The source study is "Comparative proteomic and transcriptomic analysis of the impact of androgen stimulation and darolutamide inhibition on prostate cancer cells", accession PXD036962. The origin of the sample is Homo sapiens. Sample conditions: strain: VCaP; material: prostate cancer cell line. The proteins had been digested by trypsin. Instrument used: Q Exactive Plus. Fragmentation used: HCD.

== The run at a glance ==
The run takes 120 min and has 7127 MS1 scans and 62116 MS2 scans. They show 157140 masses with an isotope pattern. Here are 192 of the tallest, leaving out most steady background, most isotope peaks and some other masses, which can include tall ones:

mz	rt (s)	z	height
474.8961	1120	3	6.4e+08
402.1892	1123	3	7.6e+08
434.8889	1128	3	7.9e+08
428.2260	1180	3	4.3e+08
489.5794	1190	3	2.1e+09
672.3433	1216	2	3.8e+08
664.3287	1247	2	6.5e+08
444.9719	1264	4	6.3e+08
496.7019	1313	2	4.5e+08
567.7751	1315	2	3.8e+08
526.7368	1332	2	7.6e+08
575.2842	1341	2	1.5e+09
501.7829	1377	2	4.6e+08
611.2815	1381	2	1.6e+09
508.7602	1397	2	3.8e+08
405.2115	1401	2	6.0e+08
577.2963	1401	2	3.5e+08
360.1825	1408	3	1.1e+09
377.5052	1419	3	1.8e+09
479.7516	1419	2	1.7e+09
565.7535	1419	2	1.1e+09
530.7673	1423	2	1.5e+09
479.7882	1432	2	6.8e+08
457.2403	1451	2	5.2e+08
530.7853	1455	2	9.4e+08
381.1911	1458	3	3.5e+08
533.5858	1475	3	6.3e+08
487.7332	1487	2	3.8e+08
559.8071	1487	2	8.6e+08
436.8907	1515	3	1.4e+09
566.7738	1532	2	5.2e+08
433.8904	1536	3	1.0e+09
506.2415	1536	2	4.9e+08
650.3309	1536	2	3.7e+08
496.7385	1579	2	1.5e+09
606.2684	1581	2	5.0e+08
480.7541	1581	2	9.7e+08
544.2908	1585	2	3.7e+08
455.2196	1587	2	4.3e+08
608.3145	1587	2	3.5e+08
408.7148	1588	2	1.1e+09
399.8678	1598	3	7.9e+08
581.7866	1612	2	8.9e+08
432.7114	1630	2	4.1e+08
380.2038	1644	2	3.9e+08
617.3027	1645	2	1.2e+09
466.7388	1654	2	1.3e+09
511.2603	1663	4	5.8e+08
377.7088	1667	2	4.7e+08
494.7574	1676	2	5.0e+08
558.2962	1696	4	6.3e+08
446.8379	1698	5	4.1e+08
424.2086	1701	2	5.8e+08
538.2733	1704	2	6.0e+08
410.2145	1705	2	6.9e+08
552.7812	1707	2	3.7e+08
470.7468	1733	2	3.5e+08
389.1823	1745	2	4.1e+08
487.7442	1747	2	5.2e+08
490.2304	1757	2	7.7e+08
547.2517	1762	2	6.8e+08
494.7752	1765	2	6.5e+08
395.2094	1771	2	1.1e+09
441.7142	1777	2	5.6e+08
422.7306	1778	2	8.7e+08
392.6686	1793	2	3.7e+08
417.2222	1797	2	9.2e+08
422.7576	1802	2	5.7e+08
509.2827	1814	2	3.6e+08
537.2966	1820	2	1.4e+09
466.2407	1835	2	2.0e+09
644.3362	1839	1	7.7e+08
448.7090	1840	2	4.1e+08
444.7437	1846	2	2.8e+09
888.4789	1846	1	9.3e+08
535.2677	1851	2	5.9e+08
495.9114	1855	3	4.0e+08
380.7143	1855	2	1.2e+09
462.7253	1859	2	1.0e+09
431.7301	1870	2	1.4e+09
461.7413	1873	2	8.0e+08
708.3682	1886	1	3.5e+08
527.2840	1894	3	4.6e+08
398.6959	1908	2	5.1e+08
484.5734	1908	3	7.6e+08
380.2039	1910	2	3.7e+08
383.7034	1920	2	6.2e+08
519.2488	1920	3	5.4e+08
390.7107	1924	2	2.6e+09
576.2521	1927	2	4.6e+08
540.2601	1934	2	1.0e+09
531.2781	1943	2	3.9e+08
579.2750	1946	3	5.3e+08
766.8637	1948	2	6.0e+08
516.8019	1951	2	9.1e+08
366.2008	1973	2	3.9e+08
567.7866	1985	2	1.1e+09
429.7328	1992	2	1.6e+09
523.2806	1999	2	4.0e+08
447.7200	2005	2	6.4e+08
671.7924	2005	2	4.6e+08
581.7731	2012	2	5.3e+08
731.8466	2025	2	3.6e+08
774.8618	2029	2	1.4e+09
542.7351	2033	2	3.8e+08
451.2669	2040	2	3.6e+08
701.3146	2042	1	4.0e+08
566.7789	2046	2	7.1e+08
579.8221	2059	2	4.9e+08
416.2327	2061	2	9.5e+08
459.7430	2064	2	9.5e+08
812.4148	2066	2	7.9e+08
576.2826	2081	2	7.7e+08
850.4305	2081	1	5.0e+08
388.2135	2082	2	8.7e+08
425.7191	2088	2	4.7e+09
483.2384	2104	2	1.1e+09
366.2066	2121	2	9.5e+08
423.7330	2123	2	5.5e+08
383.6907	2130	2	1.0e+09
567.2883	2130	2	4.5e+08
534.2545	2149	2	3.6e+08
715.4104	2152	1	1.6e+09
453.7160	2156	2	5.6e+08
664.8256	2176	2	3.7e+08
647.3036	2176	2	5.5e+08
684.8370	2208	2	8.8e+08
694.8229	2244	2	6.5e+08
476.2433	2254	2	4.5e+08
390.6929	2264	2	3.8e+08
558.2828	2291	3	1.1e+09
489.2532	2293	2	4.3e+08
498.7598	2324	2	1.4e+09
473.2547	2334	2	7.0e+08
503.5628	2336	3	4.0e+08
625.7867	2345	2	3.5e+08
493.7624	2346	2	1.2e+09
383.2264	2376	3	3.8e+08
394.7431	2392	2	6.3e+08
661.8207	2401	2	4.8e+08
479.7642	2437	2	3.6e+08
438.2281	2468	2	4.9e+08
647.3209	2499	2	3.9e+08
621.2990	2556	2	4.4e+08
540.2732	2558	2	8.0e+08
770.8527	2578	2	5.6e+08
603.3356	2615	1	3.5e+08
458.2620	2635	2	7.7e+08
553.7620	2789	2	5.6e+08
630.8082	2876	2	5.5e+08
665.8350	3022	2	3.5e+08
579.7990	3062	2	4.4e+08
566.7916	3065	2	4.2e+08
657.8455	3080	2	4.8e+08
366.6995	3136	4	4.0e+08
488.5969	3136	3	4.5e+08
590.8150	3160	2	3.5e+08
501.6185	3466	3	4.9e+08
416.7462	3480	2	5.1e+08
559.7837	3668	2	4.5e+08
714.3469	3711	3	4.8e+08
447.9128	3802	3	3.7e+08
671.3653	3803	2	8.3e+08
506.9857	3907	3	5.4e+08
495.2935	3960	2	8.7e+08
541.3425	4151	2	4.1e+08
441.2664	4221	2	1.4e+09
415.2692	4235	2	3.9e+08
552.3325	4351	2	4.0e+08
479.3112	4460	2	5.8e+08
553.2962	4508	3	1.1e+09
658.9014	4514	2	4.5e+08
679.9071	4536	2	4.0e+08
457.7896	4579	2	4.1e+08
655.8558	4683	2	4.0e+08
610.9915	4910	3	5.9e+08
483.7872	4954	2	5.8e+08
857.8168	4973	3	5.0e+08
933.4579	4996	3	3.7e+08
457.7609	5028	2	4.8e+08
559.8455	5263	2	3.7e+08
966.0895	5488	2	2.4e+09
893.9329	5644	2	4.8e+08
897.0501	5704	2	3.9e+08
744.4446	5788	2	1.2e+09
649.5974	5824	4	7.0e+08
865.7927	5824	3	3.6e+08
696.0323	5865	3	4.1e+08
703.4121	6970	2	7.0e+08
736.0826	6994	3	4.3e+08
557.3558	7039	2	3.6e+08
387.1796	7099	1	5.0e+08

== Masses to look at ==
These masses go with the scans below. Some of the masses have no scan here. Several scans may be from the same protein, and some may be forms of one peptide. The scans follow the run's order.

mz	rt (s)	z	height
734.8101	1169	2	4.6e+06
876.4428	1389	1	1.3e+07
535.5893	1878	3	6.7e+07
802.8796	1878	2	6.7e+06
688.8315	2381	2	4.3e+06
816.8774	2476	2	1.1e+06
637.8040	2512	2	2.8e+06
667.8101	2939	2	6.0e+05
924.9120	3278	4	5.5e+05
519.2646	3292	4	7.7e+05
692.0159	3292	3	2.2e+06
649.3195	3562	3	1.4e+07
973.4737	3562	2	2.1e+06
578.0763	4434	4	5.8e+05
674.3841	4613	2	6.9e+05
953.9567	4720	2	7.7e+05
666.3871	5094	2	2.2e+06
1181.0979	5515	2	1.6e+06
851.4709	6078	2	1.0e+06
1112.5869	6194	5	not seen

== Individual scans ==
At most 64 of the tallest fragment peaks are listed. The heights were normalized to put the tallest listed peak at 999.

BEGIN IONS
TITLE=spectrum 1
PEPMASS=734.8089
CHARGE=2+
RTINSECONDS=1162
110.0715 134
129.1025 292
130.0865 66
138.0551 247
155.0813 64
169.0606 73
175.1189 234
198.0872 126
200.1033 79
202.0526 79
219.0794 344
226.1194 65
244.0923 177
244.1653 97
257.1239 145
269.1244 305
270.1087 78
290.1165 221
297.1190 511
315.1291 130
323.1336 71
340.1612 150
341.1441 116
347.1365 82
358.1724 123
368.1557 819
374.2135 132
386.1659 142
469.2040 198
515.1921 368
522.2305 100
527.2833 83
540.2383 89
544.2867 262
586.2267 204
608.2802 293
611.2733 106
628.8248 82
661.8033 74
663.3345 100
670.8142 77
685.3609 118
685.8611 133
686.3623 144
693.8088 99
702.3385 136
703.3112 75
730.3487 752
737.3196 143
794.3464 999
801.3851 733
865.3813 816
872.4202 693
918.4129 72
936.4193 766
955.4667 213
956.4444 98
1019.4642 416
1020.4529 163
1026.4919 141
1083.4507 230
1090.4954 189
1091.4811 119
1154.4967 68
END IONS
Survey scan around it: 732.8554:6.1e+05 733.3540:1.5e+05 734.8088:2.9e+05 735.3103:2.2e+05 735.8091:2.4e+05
Likeliest peptide: EGGAAM[Oxidation]AAGESM[Oxidation]AQR, almost certain
Assignments: 169.06 -> b2-18, 175.12 -> y1, 200.10 -> int(AQ), 219.08 -> int(AM[Oxidation]), 244.09 -> b3, 257.12 -> int(GGAA), 290.12 -> int(AAM[Oxidation]), 297.12 -> b4-18, 315.13 -> b4, 347.14 -> int(M[Oxidation]AQ), 358.17 -> a5, 368.16 -> b5-18, 374.21 -> y3, 386.17 -> b5, 469.20 -> b6-64, 515.19 -> b6-18, 540.24 -> b7-64, 544.29 -> y5-64, 586.23 -> b7-18, 608.28 -> y5, 611.27 -> b8-64, 730.35 -> y7-64, 737.32 -> y6, 794.35 -> y7, 801.39 -> y8-64, 865.38 -> y8, 872.42 -> y9-64, 918.41 -> y9-18, 936.42 -> y9, 1083.45 -> y10, 1090.50 -> y11-64, 1154.50 -> y11

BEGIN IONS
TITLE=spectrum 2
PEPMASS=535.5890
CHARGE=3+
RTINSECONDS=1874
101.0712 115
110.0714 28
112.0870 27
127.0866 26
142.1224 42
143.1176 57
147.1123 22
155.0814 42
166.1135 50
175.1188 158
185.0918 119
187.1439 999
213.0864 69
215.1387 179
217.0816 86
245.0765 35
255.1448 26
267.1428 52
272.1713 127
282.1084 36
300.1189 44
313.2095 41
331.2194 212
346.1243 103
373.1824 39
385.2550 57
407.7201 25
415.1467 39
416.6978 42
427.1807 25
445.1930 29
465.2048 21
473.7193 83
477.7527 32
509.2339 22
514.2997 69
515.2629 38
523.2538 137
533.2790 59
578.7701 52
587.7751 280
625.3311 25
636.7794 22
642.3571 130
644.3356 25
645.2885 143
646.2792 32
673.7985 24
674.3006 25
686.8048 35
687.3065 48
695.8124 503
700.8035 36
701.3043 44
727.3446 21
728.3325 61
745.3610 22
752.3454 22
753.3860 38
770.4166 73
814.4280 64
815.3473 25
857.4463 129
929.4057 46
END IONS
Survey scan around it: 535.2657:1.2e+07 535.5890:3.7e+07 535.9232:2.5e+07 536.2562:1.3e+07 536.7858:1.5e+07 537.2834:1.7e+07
Likeliest peptide: TLTDEVNSPDSDRR, almost certain
Assignments: 112.09 -> immonium R-17, 166.11 -> y2^2+, 175.12 -> y1, 185.09 -> int(SP), 187.14 -> a2, 215.14 -> b2, 217.08 -> int(TD), 245.08 -> int(DE), 267.14 -> y4^2+, 313.21 -> y2-18, 331.22 -> y2, 346.12 -> int(TDE), 373.18 -> y6^2+, 415.15 -> int(PDSD), 416.70 -> y7^2+, 445.19 -> int(TDEV), 465.20 -> y8-17^2+, 473.72 -> y8^2+, 515.26 -> y4-18, 523.25 -> y9^2+, 533.28 -> y4, 578.77 -> y10-18^2+, 587.78 -> y10^2+, 636.78 -> y11-17^2+, 645.29 -> y11^2+, 686.80 -> y12-18^2+, 687.31 -> y12-18^2+ M+1, 695.81 -> y12^2+, 727.34 -> y6-18, 728.33 -> y6-17, 745.36 -> y6, 929.41 -> y8-17
Probably co-isolated: DPSQQELPR/2 at m/z 535.27, with 213.09 -> b2, 272.17 -> y2, 300.12 -> b3, 385.26 -> y3, 514.30 -> y4, 642.36 -> y5, 770.42 -> y6, 857.45 -> y7

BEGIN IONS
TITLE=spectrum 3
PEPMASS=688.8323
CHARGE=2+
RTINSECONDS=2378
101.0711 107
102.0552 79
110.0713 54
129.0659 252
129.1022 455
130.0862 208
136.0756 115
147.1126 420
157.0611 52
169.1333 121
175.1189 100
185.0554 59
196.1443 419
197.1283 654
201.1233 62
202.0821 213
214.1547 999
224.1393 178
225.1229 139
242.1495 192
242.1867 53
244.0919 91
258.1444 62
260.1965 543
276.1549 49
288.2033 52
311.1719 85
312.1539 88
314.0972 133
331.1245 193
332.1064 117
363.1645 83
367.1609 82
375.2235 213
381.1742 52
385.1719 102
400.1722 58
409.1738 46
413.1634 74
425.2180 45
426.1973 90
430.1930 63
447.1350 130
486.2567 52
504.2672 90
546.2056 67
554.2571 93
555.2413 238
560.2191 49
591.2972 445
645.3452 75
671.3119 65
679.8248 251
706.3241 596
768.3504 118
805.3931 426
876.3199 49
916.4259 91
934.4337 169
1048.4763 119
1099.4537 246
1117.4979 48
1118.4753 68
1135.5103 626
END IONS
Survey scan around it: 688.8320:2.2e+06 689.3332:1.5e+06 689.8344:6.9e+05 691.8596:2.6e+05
Likeliest peptide: QISNEVDSEDLK, almost certain
Assignments: 101.07 -> a1, 102.06 -> immonium E, 129.10 -> y1-18, 130.09 -> y1-17, 147.11 -> y1, 201.12 -> int(IS), 202.08 -> int(SN), 214.15 -> a2, 224.14 -> b2-18, 225.12 -> b2-17, 242.15 -> b2, 242.19 -> y2-18, 244.09 -> int(NE), 260.20 -> y2, 311.17 -> b3-18, 312.15 -> b3-17, 314.10 -> int(DSE-18), 331.12 -> int(SNE), 332.11 -> int(DSE), 375.22 -> y3, 425.22 -> b4-18, 426.20 -> b4-17, 430.19 -> int(SNEV), 447.14 -> int(DSED), 486.26 -> y4-18, 504.27 -> y4, 554.26 -> b5-18, 555.24 -> b5-17, 591.30 -> y5, 679.82 -> precursor-18^2+, 706.32 -> y6, 768.35 -> b7-18, 805.39 -> y7, 916.43 -> y8-18, 934.43 -> y8, 1048.48 -> y9, 1099.45 -> b10-18, 1117.50 -> y10-18, 1118.48 -> y10-17, 1135.51 -> y10

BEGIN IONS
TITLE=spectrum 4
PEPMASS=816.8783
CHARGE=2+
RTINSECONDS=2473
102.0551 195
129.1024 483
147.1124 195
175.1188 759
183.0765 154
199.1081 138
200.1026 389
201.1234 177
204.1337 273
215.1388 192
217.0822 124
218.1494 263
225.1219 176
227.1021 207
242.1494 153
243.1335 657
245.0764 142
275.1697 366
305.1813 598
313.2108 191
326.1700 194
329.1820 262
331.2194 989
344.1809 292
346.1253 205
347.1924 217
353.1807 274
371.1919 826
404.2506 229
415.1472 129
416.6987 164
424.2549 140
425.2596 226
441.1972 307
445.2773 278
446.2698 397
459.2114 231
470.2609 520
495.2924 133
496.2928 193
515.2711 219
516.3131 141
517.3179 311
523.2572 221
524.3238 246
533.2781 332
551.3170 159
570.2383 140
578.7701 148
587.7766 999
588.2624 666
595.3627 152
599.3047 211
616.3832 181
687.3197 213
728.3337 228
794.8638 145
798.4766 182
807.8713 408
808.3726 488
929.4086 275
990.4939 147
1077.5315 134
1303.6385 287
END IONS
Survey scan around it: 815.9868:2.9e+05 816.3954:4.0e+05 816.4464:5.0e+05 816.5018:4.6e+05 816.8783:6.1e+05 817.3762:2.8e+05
Compared with scan 2, the neutral mass is about 28.00 Da heavier. Recurring here: that scan's y1, y2, y4, y7^2+, y9^2+ and y10^2+. Moved by the same mass: that scan's b2 to 243.13.
Likeliest peptide: [Formyl]-TLTDEVNSPDSDRR, highly likely
Assignments: 102.06 -> a1, 175.12 -> y1, 215.14 -> a2, 217.08 -> int(TD), 225.12 -> b2-18, 243.13 -> b2, 245.08 -> int(DE), 313.21 -> y2-18, 326.17 -> b3-18, 331.22 -> y2, 344.18 -> b3, 346.13 -> int(TDE), 415.15 -> int(PDSD), 416.70 -> y7^2+, 441.20 -> b4-18, 459.21 -> b4, 515.27 -> y4-18, 523.26 -> y9^2+, 533.28 -> y4, 570.24 -> b5-18, 578.77 -> y10-18^2+, 587.78 -> y10^2+, 687.32 -> b6, 728.33 -> y6-17, 807.87 -> precursor-18^2+, 808.37 -> precursor-18^2+ M+1, 929.41 -> y8-17

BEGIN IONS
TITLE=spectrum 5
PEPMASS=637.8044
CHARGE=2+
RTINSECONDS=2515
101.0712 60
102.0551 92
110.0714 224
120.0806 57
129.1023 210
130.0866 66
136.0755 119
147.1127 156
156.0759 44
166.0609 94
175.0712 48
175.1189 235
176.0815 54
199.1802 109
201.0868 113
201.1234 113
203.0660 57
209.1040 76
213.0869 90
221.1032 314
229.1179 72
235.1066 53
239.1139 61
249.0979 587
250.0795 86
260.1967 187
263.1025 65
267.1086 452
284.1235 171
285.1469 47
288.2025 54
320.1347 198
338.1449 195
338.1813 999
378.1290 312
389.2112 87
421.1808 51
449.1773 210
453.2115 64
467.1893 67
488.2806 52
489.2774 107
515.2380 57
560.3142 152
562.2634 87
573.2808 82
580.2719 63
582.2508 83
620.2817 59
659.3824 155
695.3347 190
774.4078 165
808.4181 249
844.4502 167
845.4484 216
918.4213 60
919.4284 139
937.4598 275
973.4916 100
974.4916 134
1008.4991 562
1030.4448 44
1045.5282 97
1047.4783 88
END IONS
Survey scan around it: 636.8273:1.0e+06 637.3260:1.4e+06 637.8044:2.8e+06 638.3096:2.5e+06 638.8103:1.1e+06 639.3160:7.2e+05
Likeliest peptide: EHAELIEDYR, almost certain
Assignments: 102.06 -> a1, 110.07 -> immonium H, 136.08 -> immonium Y, 175.12 -> y1, 201.09 -> int(AE), 209.10 -> int(HA), 239.11 -> a2, 249.10 -> b2-18, 267.11 -> b2, 320.13 -> b3-18, 338.14 -> b3, 338.18 -> y2, 449.18 -> b4-18, 453.21 -> y3, 467.19 -> b4, 562.26 -> b5-18, 573.28 -> y9^2+, 580.27 -> b5, 582.25 -> y4, 695.33 -> y5, 808.42 -> y6, 937.46 -> y7, 1008.50 -> y8
Probably co-isolated: ETAEADVASLNR/2 at m/z 638.31, with 489.28 -> y4, 560.31 -> y5, 659.38 -> y6, 774.41 -> y7, 845.45 -> y8, 974.49 -> y9, 1045.53 -> y10

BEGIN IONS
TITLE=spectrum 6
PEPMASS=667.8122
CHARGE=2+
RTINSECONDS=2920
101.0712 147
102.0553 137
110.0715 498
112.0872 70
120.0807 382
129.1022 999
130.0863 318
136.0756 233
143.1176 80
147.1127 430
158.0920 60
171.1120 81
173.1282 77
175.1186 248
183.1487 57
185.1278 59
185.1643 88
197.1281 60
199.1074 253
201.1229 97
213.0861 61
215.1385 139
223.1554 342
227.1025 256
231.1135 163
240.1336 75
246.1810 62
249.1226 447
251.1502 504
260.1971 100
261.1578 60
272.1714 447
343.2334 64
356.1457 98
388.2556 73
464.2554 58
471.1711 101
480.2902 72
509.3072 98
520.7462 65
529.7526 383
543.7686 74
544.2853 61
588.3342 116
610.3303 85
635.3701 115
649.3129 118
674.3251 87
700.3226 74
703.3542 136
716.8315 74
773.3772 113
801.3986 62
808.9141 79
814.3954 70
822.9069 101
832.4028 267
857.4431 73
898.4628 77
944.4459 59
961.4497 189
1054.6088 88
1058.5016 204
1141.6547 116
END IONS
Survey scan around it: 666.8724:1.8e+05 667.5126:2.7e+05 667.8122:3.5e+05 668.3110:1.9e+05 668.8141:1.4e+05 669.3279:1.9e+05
Likeliest peptide: EFPEEDAEQLK, almost certain
Assignments: 101.07 -> immonium Q, 102.06 -> a1, 120.08 -> immonium F, 129.10 -> y1-18, 130.09 -> y1-17, 147.11 -> y1, 249.12 -> a2, 260.20 -> y2, 356.15 -> int(PEE), 388.26 -> y3, 471.17 -> int(PEED), 520.75 -> y9-18^2+, 529.75 -> y9^2+, 588.33 -> y5, 703.35 -> y6, 814.40 -> y7-18, 832.40 -> y7, 961.45 -> y8, 1058.50 -> y9

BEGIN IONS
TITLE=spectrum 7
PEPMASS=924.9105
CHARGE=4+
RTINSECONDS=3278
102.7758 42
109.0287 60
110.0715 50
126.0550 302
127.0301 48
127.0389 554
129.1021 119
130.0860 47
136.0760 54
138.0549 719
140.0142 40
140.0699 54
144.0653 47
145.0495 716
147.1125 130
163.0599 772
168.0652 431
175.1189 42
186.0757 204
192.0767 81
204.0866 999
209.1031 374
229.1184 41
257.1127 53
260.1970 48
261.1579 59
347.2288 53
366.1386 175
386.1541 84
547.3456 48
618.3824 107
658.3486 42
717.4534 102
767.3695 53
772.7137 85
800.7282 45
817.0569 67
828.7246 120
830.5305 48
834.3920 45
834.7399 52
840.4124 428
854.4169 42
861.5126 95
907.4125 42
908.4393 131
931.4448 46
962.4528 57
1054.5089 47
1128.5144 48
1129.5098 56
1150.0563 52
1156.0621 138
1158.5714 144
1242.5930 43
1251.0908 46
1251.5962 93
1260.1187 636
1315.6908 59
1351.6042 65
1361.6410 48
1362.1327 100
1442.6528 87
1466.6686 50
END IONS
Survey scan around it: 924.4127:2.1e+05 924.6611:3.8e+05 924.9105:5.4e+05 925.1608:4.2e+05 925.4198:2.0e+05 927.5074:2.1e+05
Likeliest peptide: AHGGSGN[Glycan:HexNAc2Hex6]FSWSSSSHLVATVTVK isolated at M+2, highly likely
Assignments: 110.07 -> immonium H, 129.10 -> y1-18, 130.09 -> y1-17, 138.05 -> ox HexNAc fragment, 144.07 -> ox HexNAc fragment, 147.11 -> y1, 168.07 -> ox HexNAc-2H2O, 186.08 -> ox HexNAc-H2O, 204.09 -> ox HexNAc, 209.10 -> b2, 347.23 -> y3, 366.14 -> ox HexHexNAc, 547.35 -> y5, 618.38 -> y6, 717.45 -> y7, 772.71 -> Y0^3+, 830.53 -> y8, 840.41 -> Y1^3+, 1158.57 -> Y0^2+, 1260.12 -> Y1^2+, 1361.64 -> Y2^2+, 1362.13 -> Y2^2+ M+1

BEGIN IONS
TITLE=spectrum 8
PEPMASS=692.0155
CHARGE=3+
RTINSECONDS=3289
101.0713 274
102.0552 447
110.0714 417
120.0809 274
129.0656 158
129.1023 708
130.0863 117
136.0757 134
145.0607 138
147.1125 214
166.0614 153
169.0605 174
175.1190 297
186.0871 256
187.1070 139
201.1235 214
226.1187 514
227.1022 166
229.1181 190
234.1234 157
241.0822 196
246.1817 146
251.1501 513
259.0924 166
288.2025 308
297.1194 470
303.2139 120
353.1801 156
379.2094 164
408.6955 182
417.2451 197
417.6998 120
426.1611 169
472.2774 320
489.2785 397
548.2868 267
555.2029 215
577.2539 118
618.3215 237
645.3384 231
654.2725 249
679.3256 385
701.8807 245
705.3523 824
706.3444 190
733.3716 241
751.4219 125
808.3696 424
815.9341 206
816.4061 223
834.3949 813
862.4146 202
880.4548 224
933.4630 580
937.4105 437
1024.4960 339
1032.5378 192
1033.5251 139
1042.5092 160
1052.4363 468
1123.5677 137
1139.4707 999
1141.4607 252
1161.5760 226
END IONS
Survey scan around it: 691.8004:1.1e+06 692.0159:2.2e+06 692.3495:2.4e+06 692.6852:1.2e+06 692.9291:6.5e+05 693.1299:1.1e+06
Likeliest peptide: EGQEEVLKEVVESEGERK, almost certain
Assignments: 101.07 -> immonium Q, 102.06 -> a1, 129.10 -> y1-18, 130.09 -> y1-17, 147.11 -> y1, 169.06 -> b2-18, 186.09 -> int(GQ), 201.12 -> int(EV-28), 229.12 -> int(EV), 241.08 -> int(EE-18), 259.09 -> int(EE), 297.12 -> b3-18, 303.21 -> y2, 353.18 -> y6^2+, 408.70 -> y7-18^2+, 417.70 -> y7^2+, 426.16 -> b4-18, 489.28 -> y4, 555.20 -> b5-18, 618.32 -> y5, 645.34 -> y11^2+, 654.27 -> b6-18, 701.88 -> y12^2+, 705.35 -> y6, 751.42 -> y13^2+, 815.93 -> y14^2+, 834.39 -> y7, 880.45 -> y15^2+, 933.46 -> y8, 1024.50 -> b9-18, 1032.54 -> y9, 1042.51 -> b9, 1123.57 -> b10-18, 1161.58 -> y10
Probably co-isolated: GSVSDEEMMELR/2 at m/z 691.80, with 145.06 -> b2, 175.12 -> y1, 288.20 -> y2, 417.25 -> y3, 548.29 -> y4, 679.33 -> y5, 808.37 -> y6, 937.41 -> y7, 1052.44 -> y8, 1139.47 -> y9

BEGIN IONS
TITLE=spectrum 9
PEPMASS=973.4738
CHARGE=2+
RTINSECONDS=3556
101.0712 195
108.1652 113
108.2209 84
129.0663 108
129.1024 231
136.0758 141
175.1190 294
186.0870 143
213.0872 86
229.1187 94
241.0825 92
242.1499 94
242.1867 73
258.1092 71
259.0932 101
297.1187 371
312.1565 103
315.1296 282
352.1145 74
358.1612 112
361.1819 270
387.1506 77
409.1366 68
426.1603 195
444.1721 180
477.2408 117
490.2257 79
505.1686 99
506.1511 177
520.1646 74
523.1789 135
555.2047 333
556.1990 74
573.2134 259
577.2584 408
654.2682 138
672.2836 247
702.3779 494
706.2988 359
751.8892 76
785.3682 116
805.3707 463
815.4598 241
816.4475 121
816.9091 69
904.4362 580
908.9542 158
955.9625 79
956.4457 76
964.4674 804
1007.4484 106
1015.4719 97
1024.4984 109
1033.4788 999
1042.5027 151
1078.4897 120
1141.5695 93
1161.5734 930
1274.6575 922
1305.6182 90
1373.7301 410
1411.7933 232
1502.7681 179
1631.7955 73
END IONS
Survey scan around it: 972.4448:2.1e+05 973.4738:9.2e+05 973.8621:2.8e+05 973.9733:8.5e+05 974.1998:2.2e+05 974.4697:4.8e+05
Against scan 8, this peptide measures about 128.09 Da lighter. Recurring here: that scan's b9. Moved by the same mass: scan 8's y2 to 175.12 (y1 here), y4 to 361.18 (y3 here), y5 to 490.23 (y4 here), y6 to 577.26 (y5 here), y7 to 706.30 (y6 here).
Likeliest peptide: EGQEEVLKEVVESEGER, almost certain
Assignments: 101.07 -> immonium Q, 175.12 -> y1, 186.09 -> int(GQ), 229.12 -> int(EV), 241.08 -> int(EE-18), 242.19 -> int(LK), 258.11 -> int(QE), 259.09 -> int(EE), 297.12 -> b3-18, 315.13 -> b3, 358.16 -> int(EEV), 361.18 -> y3, 387.15 -> int(QEE), 426.16 -> b4-18, 444.17 -> b4, 490.23 -> y4, 555.20 -> b5-18, 573.21 -> b5, 577.26 -> y5, 654.27 -> b6-18, 672.28 -> b6, 706.30 -> y6, 751.89 -> y13^2+, 785.37 -> b7, 805.37 -> y7, 904.44 -> y8, 908.95 -> y16^2+, 964.47 -> precursor-18^2+, 1015.47 -> y9-18, 1024.50 -> b9-18, 1033.48 -> y9, 1042.50 -> b9, 1141.57 -> b10, 1161.57 -> y10, 1274.66 -> y11, 1373.73 -> y12, 1502.77 -> y13

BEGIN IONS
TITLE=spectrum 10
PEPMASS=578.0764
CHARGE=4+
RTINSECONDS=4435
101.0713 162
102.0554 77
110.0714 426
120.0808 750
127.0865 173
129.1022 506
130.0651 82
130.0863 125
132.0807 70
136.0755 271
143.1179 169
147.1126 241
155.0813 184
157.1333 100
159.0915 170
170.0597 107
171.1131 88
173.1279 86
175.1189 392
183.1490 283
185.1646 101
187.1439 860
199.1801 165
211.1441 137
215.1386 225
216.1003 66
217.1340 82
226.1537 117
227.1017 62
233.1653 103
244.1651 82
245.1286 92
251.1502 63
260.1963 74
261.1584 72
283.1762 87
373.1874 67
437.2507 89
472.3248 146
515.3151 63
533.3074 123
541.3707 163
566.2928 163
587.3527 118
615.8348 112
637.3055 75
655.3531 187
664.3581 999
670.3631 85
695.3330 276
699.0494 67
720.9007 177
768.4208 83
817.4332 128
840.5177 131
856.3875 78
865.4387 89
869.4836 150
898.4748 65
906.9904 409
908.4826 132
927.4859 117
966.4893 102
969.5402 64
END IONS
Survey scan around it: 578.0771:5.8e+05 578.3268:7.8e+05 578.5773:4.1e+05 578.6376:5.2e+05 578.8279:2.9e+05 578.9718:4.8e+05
Likeliest peptide: TLGPKPFQLPFRPQDDLLAR, highly likely
Assignments: 101.07 -> immonium Q, 120.08 -> immonium F, 127.09 -> int(GP-28), 143.12 -> int(LG-28), 155.08 -> int(GP), 171.11 -> int(LG), 175.12 -> y1, 183.15 -> int(LP-28), 187.14 -> a2, 211.14 -> int(LP), 215.14 -> b2, 217.13 -> int(PF-28), 226.15 -> int(PK), 244.17 -> a3, 245.13 -> int(PF), 283.18 -> int(GPK), 373.19 -> int(PFQ), 472.32 -> y4, 587.35 -> y5, 615.83 -> y10^2+, 655.35 -> y11-18^2+, 664.36 -> y11^2+, 699.05 -> y18^3+, 720.90 -> y12^2+, 869.48 -> b8, 898.47 -> y15-17^2+, 906.99 -> y15^2+, 927.49 -> y8

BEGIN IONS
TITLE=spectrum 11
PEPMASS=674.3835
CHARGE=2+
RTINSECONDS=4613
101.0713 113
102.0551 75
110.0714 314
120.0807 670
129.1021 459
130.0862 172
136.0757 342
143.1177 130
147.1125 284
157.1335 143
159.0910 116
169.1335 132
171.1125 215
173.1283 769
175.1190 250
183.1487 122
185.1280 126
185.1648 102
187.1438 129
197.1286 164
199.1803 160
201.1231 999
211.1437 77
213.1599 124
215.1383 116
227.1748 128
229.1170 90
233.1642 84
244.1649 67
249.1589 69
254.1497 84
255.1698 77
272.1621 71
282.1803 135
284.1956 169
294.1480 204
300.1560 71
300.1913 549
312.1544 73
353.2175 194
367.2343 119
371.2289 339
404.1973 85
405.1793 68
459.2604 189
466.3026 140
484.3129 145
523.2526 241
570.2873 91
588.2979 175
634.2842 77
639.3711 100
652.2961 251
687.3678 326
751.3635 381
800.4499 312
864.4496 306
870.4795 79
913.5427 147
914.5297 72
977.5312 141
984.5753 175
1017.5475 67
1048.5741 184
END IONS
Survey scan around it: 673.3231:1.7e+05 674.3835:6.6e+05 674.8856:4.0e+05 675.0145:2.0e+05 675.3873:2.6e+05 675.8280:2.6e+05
Likeliest peptide: SLVALLVETQM[Oxidation]K, almost certain
Assignments: 101.07 -> immonium Q, 102.06 -> immonium E, 129.10 -> y1-18, 130.09 -> y1-17, 143.12 -> int(VA-28), 147.11 -> y1, 157.13 -> int(AL-28), 171.11 -> int(VA), 173.13 -> a2, 185.13 -> int(AL), 185.16 -> int(LV-28), 199.18 -> int(LL-28), 201.12 -> b2, 213.16 -> int(LV), 227.17 -> int(LL), 229.12 -> int(VE), 282.18 -> b3-18, 284.20 -> int(LVA), 294.15 -> y2, 300.19 -> b3, 353.22 -> b4-18, 371.23 -> b4, 404.20 -> y3-18, 405.18 -> y3-17, 466.30 -> b5-18, 484.31 -> b5, 523.25 -> y4, 588.30 -> y5-64, 634.28 -> y5-18, 652.30 -> y5, 687.37 -> y6-64, 751.36 -> y6, 800.45 -> y7-64, 864.45 -> y7, 977.53 -> y8, 984.58 -> y9-64, 1048.57 -> y9

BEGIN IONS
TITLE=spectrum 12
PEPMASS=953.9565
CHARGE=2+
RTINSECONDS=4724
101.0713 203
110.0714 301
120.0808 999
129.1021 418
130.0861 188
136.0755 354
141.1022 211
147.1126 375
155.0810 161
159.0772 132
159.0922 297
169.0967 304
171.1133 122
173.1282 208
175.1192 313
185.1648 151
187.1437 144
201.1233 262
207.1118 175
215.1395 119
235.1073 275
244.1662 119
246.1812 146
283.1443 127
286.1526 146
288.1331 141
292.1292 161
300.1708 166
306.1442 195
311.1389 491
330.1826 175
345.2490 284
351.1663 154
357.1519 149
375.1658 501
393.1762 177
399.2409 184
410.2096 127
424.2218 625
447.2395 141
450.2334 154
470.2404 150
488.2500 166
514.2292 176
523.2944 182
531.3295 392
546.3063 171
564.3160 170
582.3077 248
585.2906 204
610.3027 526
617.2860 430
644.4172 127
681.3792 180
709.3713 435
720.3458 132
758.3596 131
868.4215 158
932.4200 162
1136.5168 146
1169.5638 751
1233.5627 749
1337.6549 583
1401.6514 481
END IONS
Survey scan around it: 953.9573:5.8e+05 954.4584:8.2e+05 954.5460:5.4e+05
Likeliest peptide: ISFGTPAPGFSSMLYGM[Oxidation]K, almost certain
Assignments: 120.08 -> immonium F, 129.10 -> y1-18, 130.09 -> y1-17, 136.08 -> immonium Y, 147.11 -> y1, 173.13 -> a2, 201.12 -> b2, 288.13 -> int(FGT-18), 292.13 -> int(SFG), 306.14 -> int(FGT), 330.18 -> b3-18, 351.17 -> y3, 393.18 -> int(SFGT), 450.23 -> y4-64, 470.24 -> int(PAPGF), 488.25 -> b5-18, 514.23 -> y4, 617.29 -> y11^2+, 758.36 -> y6, 868.42 -> y8-64, 932.42 -> y8, 1136.52 -> y10, 1169.56 -> y11-64, 1233.56 -> y11, 1337.65 -> y13-64, 1401.65 -> y13

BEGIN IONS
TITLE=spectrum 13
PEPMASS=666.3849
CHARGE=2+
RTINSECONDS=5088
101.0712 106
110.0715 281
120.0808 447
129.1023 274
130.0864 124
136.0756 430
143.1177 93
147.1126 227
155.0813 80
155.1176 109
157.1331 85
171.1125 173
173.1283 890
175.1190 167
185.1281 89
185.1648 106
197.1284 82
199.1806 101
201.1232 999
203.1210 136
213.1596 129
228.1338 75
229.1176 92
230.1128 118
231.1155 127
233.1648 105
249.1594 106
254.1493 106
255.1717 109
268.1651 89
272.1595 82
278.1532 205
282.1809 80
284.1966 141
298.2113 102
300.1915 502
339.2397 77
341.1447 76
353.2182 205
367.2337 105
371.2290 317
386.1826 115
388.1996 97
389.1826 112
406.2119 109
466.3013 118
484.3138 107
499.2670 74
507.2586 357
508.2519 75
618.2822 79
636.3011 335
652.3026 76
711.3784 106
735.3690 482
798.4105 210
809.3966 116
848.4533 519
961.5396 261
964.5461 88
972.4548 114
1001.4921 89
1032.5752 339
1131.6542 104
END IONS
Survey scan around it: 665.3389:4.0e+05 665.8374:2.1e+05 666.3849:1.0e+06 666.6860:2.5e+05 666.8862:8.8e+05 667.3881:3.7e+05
Against scan 11, this peptide measures about 16.00 Da lighter. Recurring here: that scan's b2, b3, b4, b5 and y1. Moved by the same mass: scan 11's y2 to 278.15, y4 to 507.26, y5 to 636.30, y6 to 735.37, y7 to 848.45.
Likeliest peptide: SLVALLVETQMK, almost certain
Assignments: 101.07 -> immonium Q, 129.10 -> y1-18, 130.09 -> y1-17, 143.12 -> int(VA-28), 147.11 -> y1, 157.13 -> int(AL-28), 171.11 -> int(VA), 173.13 -> a2, 185.13 -> int(AL), 185.16 -> int(LV-28), 201.12 -> b2, 213.16 -> int(LV), 229.12 -> int(VE), 230.11 -> int(TQ), 278.15 -> y2, 282.18 -> b3-18, 284.20 -> int(LVA), 298.21 -> int(ALL), 300.19 -> b3, 353.22 -> b4-18, 371.23 -> b4, 388.20 -> y3-18, 389.18 -> y3-17, 406.21 -> y3, 466.30 -> b5-18, 484.31 -> b5, 507.26 -> y4, 636.30 -> y5, 735.37 -> y6, 848.45 -> y7, 961.54 -> y8, 1032.58 -> y9

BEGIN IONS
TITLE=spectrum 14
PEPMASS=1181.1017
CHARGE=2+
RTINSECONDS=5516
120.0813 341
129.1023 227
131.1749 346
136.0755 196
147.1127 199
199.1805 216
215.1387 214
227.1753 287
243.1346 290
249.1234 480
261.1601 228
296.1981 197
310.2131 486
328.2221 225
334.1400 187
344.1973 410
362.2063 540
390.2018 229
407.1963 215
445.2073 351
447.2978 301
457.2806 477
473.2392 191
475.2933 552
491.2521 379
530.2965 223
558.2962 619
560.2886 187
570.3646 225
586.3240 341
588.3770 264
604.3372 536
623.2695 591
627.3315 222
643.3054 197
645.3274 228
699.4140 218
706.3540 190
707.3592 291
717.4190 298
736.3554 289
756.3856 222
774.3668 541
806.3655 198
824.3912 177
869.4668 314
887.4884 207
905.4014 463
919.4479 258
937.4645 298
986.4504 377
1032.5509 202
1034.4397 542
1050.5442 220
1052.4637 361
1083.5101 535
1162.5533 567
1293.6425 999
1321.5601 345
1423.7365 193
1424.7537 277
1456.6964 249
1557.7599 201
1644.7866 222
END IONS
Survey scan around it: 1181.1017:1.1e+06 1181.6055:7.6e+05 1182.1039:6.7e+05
Likeliest peptide: ILTFLESTYIPPSYISEMEK, almost certain
Assignments: 120.08 -> immonium F, 129.10 -> y1-18, 136.08 -> immonium Y, 147.11 -> y1, 199.18 -> a2, 215.14 -> int(LT), 227.18 -> b2, 243.13 -> int(LE), 249.12 -> int(TF), 261.16 -> int(FL), 310.21 -> b3-18, 328.22 -> b3, 344.20 -> int(LTF-18), 362.21 -> int(LTF), 390.20 -> int(FLE), 407.20 -> y3, 445.21 -> int(PPSY), 447.30 -> a4, 457.28 -> b4-18, 475.29 -> b4, 491.25 -> int(TFLE), 558.30 -> int(PPSYI), 570.36 -> b5-18, 588.38 -> b5, 623.27 -> y5, 645.33 -> int(PPSYIS), 699.41 -> b6-18, 717.42 -> b6, 736.36 -> y6, 887.49 -> b8-18, 986.45 -> y8, 1050.54 -> b9-18, 1083.51 -> y9, 1162.55 -> y10-18, 1293.64 -> y11, 1456.70 -> y12, 1557.76 -> y13, 1644.79 -> y14

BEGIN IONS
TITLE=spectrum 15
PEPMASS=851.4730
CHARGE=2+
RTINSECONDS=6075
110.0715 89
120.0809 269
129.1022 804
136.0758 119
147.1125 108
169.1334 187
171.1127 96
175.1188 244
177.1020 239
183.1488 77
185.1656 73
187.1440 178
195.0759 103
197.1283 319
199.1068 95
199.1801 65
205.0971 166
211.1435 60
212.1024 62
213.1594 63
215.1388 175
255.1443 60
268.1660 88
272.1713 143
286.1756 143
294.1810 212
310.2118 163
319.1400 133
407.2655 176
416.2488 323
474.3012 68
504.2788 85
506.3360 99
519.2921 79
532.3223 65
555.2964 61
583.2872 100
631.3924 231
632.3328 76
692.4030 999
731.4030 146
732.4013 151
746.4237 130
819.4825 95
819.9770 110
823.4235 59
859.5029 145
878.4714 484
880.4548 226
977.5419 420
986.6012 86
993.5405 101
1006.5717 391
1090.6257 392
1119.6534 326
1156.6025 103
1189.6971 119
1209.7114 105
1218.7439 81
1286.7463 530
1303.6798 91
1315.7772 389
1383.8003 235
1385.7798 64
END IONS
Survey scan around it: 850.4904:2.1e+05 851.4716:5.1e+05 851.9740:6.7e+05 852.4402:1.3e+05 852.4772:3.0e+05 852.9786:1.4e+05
Likeliest peptide: GFNPPVLVFVQSIER, almost certain
Assignments: 120.08 -> immonium F, 175.12 -> y1, 177.10 -> a2, 205.10 -> b2, 294.18 -> int(PPV), 310.21 -> int(PVL), 319.14 -> b3, 407.27 -> int(PPVL), 504.28 -> y4, 506.34 -> int(PPVLV), 632.33 -> y5, 692.40 -> y12^2+, 731.40 -> y6, 878.47 -> y7, 977.54 -> y8, 1090.63 -> y9, 1189.70 -> y10, 1286.75 -> y11, 1383.80 -> y12

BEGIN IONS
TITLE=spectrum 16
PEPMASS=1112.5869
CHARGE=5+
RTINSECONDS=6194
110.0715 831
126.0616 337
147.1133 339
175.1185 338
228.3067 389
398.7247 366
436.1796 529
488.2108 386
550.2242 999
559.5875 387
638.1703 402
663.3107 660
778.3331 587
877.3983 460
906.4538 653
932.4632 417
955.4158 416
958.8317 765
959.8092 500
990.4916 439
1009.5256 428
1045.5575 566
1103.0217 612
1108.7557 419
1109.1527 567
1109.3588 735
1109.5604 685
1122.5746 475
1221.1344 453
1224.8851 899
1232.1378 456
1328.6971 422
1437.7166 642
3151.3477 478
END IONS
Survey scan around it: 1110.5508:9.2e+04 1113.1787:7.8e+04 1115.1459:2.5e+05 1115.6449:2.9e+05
Likeliest peptide: unknown

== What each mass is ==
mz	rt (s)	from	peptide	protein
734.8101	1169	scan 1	EGGAAM[Oxidation]AAGESM[Oxidation]AQR	REXO2
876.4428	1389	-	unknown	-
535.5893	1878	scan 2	TLTDEVNSPDSDRR	SMARCC2
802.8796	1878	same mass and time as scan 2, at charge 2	TLTDEVNSPDSDRR	SMARCC2
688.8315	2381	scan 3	QISNEVDSEDLK	KMT2C
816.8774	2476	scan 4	[Formyl]-TLTDEVNSPDSDRR	SMARCC2
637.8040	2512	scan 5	EHAELIEDYR	KMT2C
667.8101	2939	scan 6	EFPEEDAEQLK	KMT2C
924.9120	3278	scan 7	AHGGSGN[Glycan:HexNAc2Hex6]FSWSSSSHLVATVTVK isolated at M+2	NUP210
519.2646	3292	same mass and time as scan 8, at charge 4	EGQEEVLKEVVESEGERK	SMARCC2
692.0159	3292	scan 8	EGQEEVLKEVVESEGERK	SMARCC2
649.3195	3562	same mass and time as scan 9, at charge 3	EGQEEVLKEVVESEGER	SMARCC2
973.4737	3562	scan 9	EGQEEVLKEVVESEGER	SMARCC2
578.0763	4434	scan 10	TLGPKPFQLPFRPQDDLLAR	KMT2C
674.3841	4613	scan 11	SLVALLVETQM[Oxidation]K	SMARCC2 (or a close relative)
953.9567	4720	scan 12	ISFGTPAPGFSSMLYGM[Oxidation]K	MOV10
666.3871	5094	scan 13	SLVALLVETQMK	SMARCC2 (or a close relative)
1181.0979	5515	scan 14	ILTFLESTYIPPSYISEMEK	NUP210
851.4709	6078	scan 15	GFNPPVLVFVQSIER	DDX52
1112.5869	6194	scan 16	unknown	-

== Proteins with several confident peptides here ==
- Scans 2, 4, 8, 9, 11 and 13: 4 peptides of SWI/SNF complex subunit SMARCC2 (SMARCC2, Q8TAQ2). These scans cover residues 276-289, 829-846 and 886-897 of its 1214 residues. 1 of the peptides could also come from a close relative.
- Scans 3, 5, 6 and 10: 4 peptides of Histone-lysine N-methyltransferase 2C (KMT2C, Q8NEZ4). These scans cover residues 618-629, 3225-3235, 3257-3266 and 3941-3960 of its 4911 residues.
- Scans 7 and 14: 2 peptides of Nuclear pore membrane glycoprotein 210 (NUP210, Q8TEM1). These scans cover residues 179-198 and 478-500 of its 1887 residues.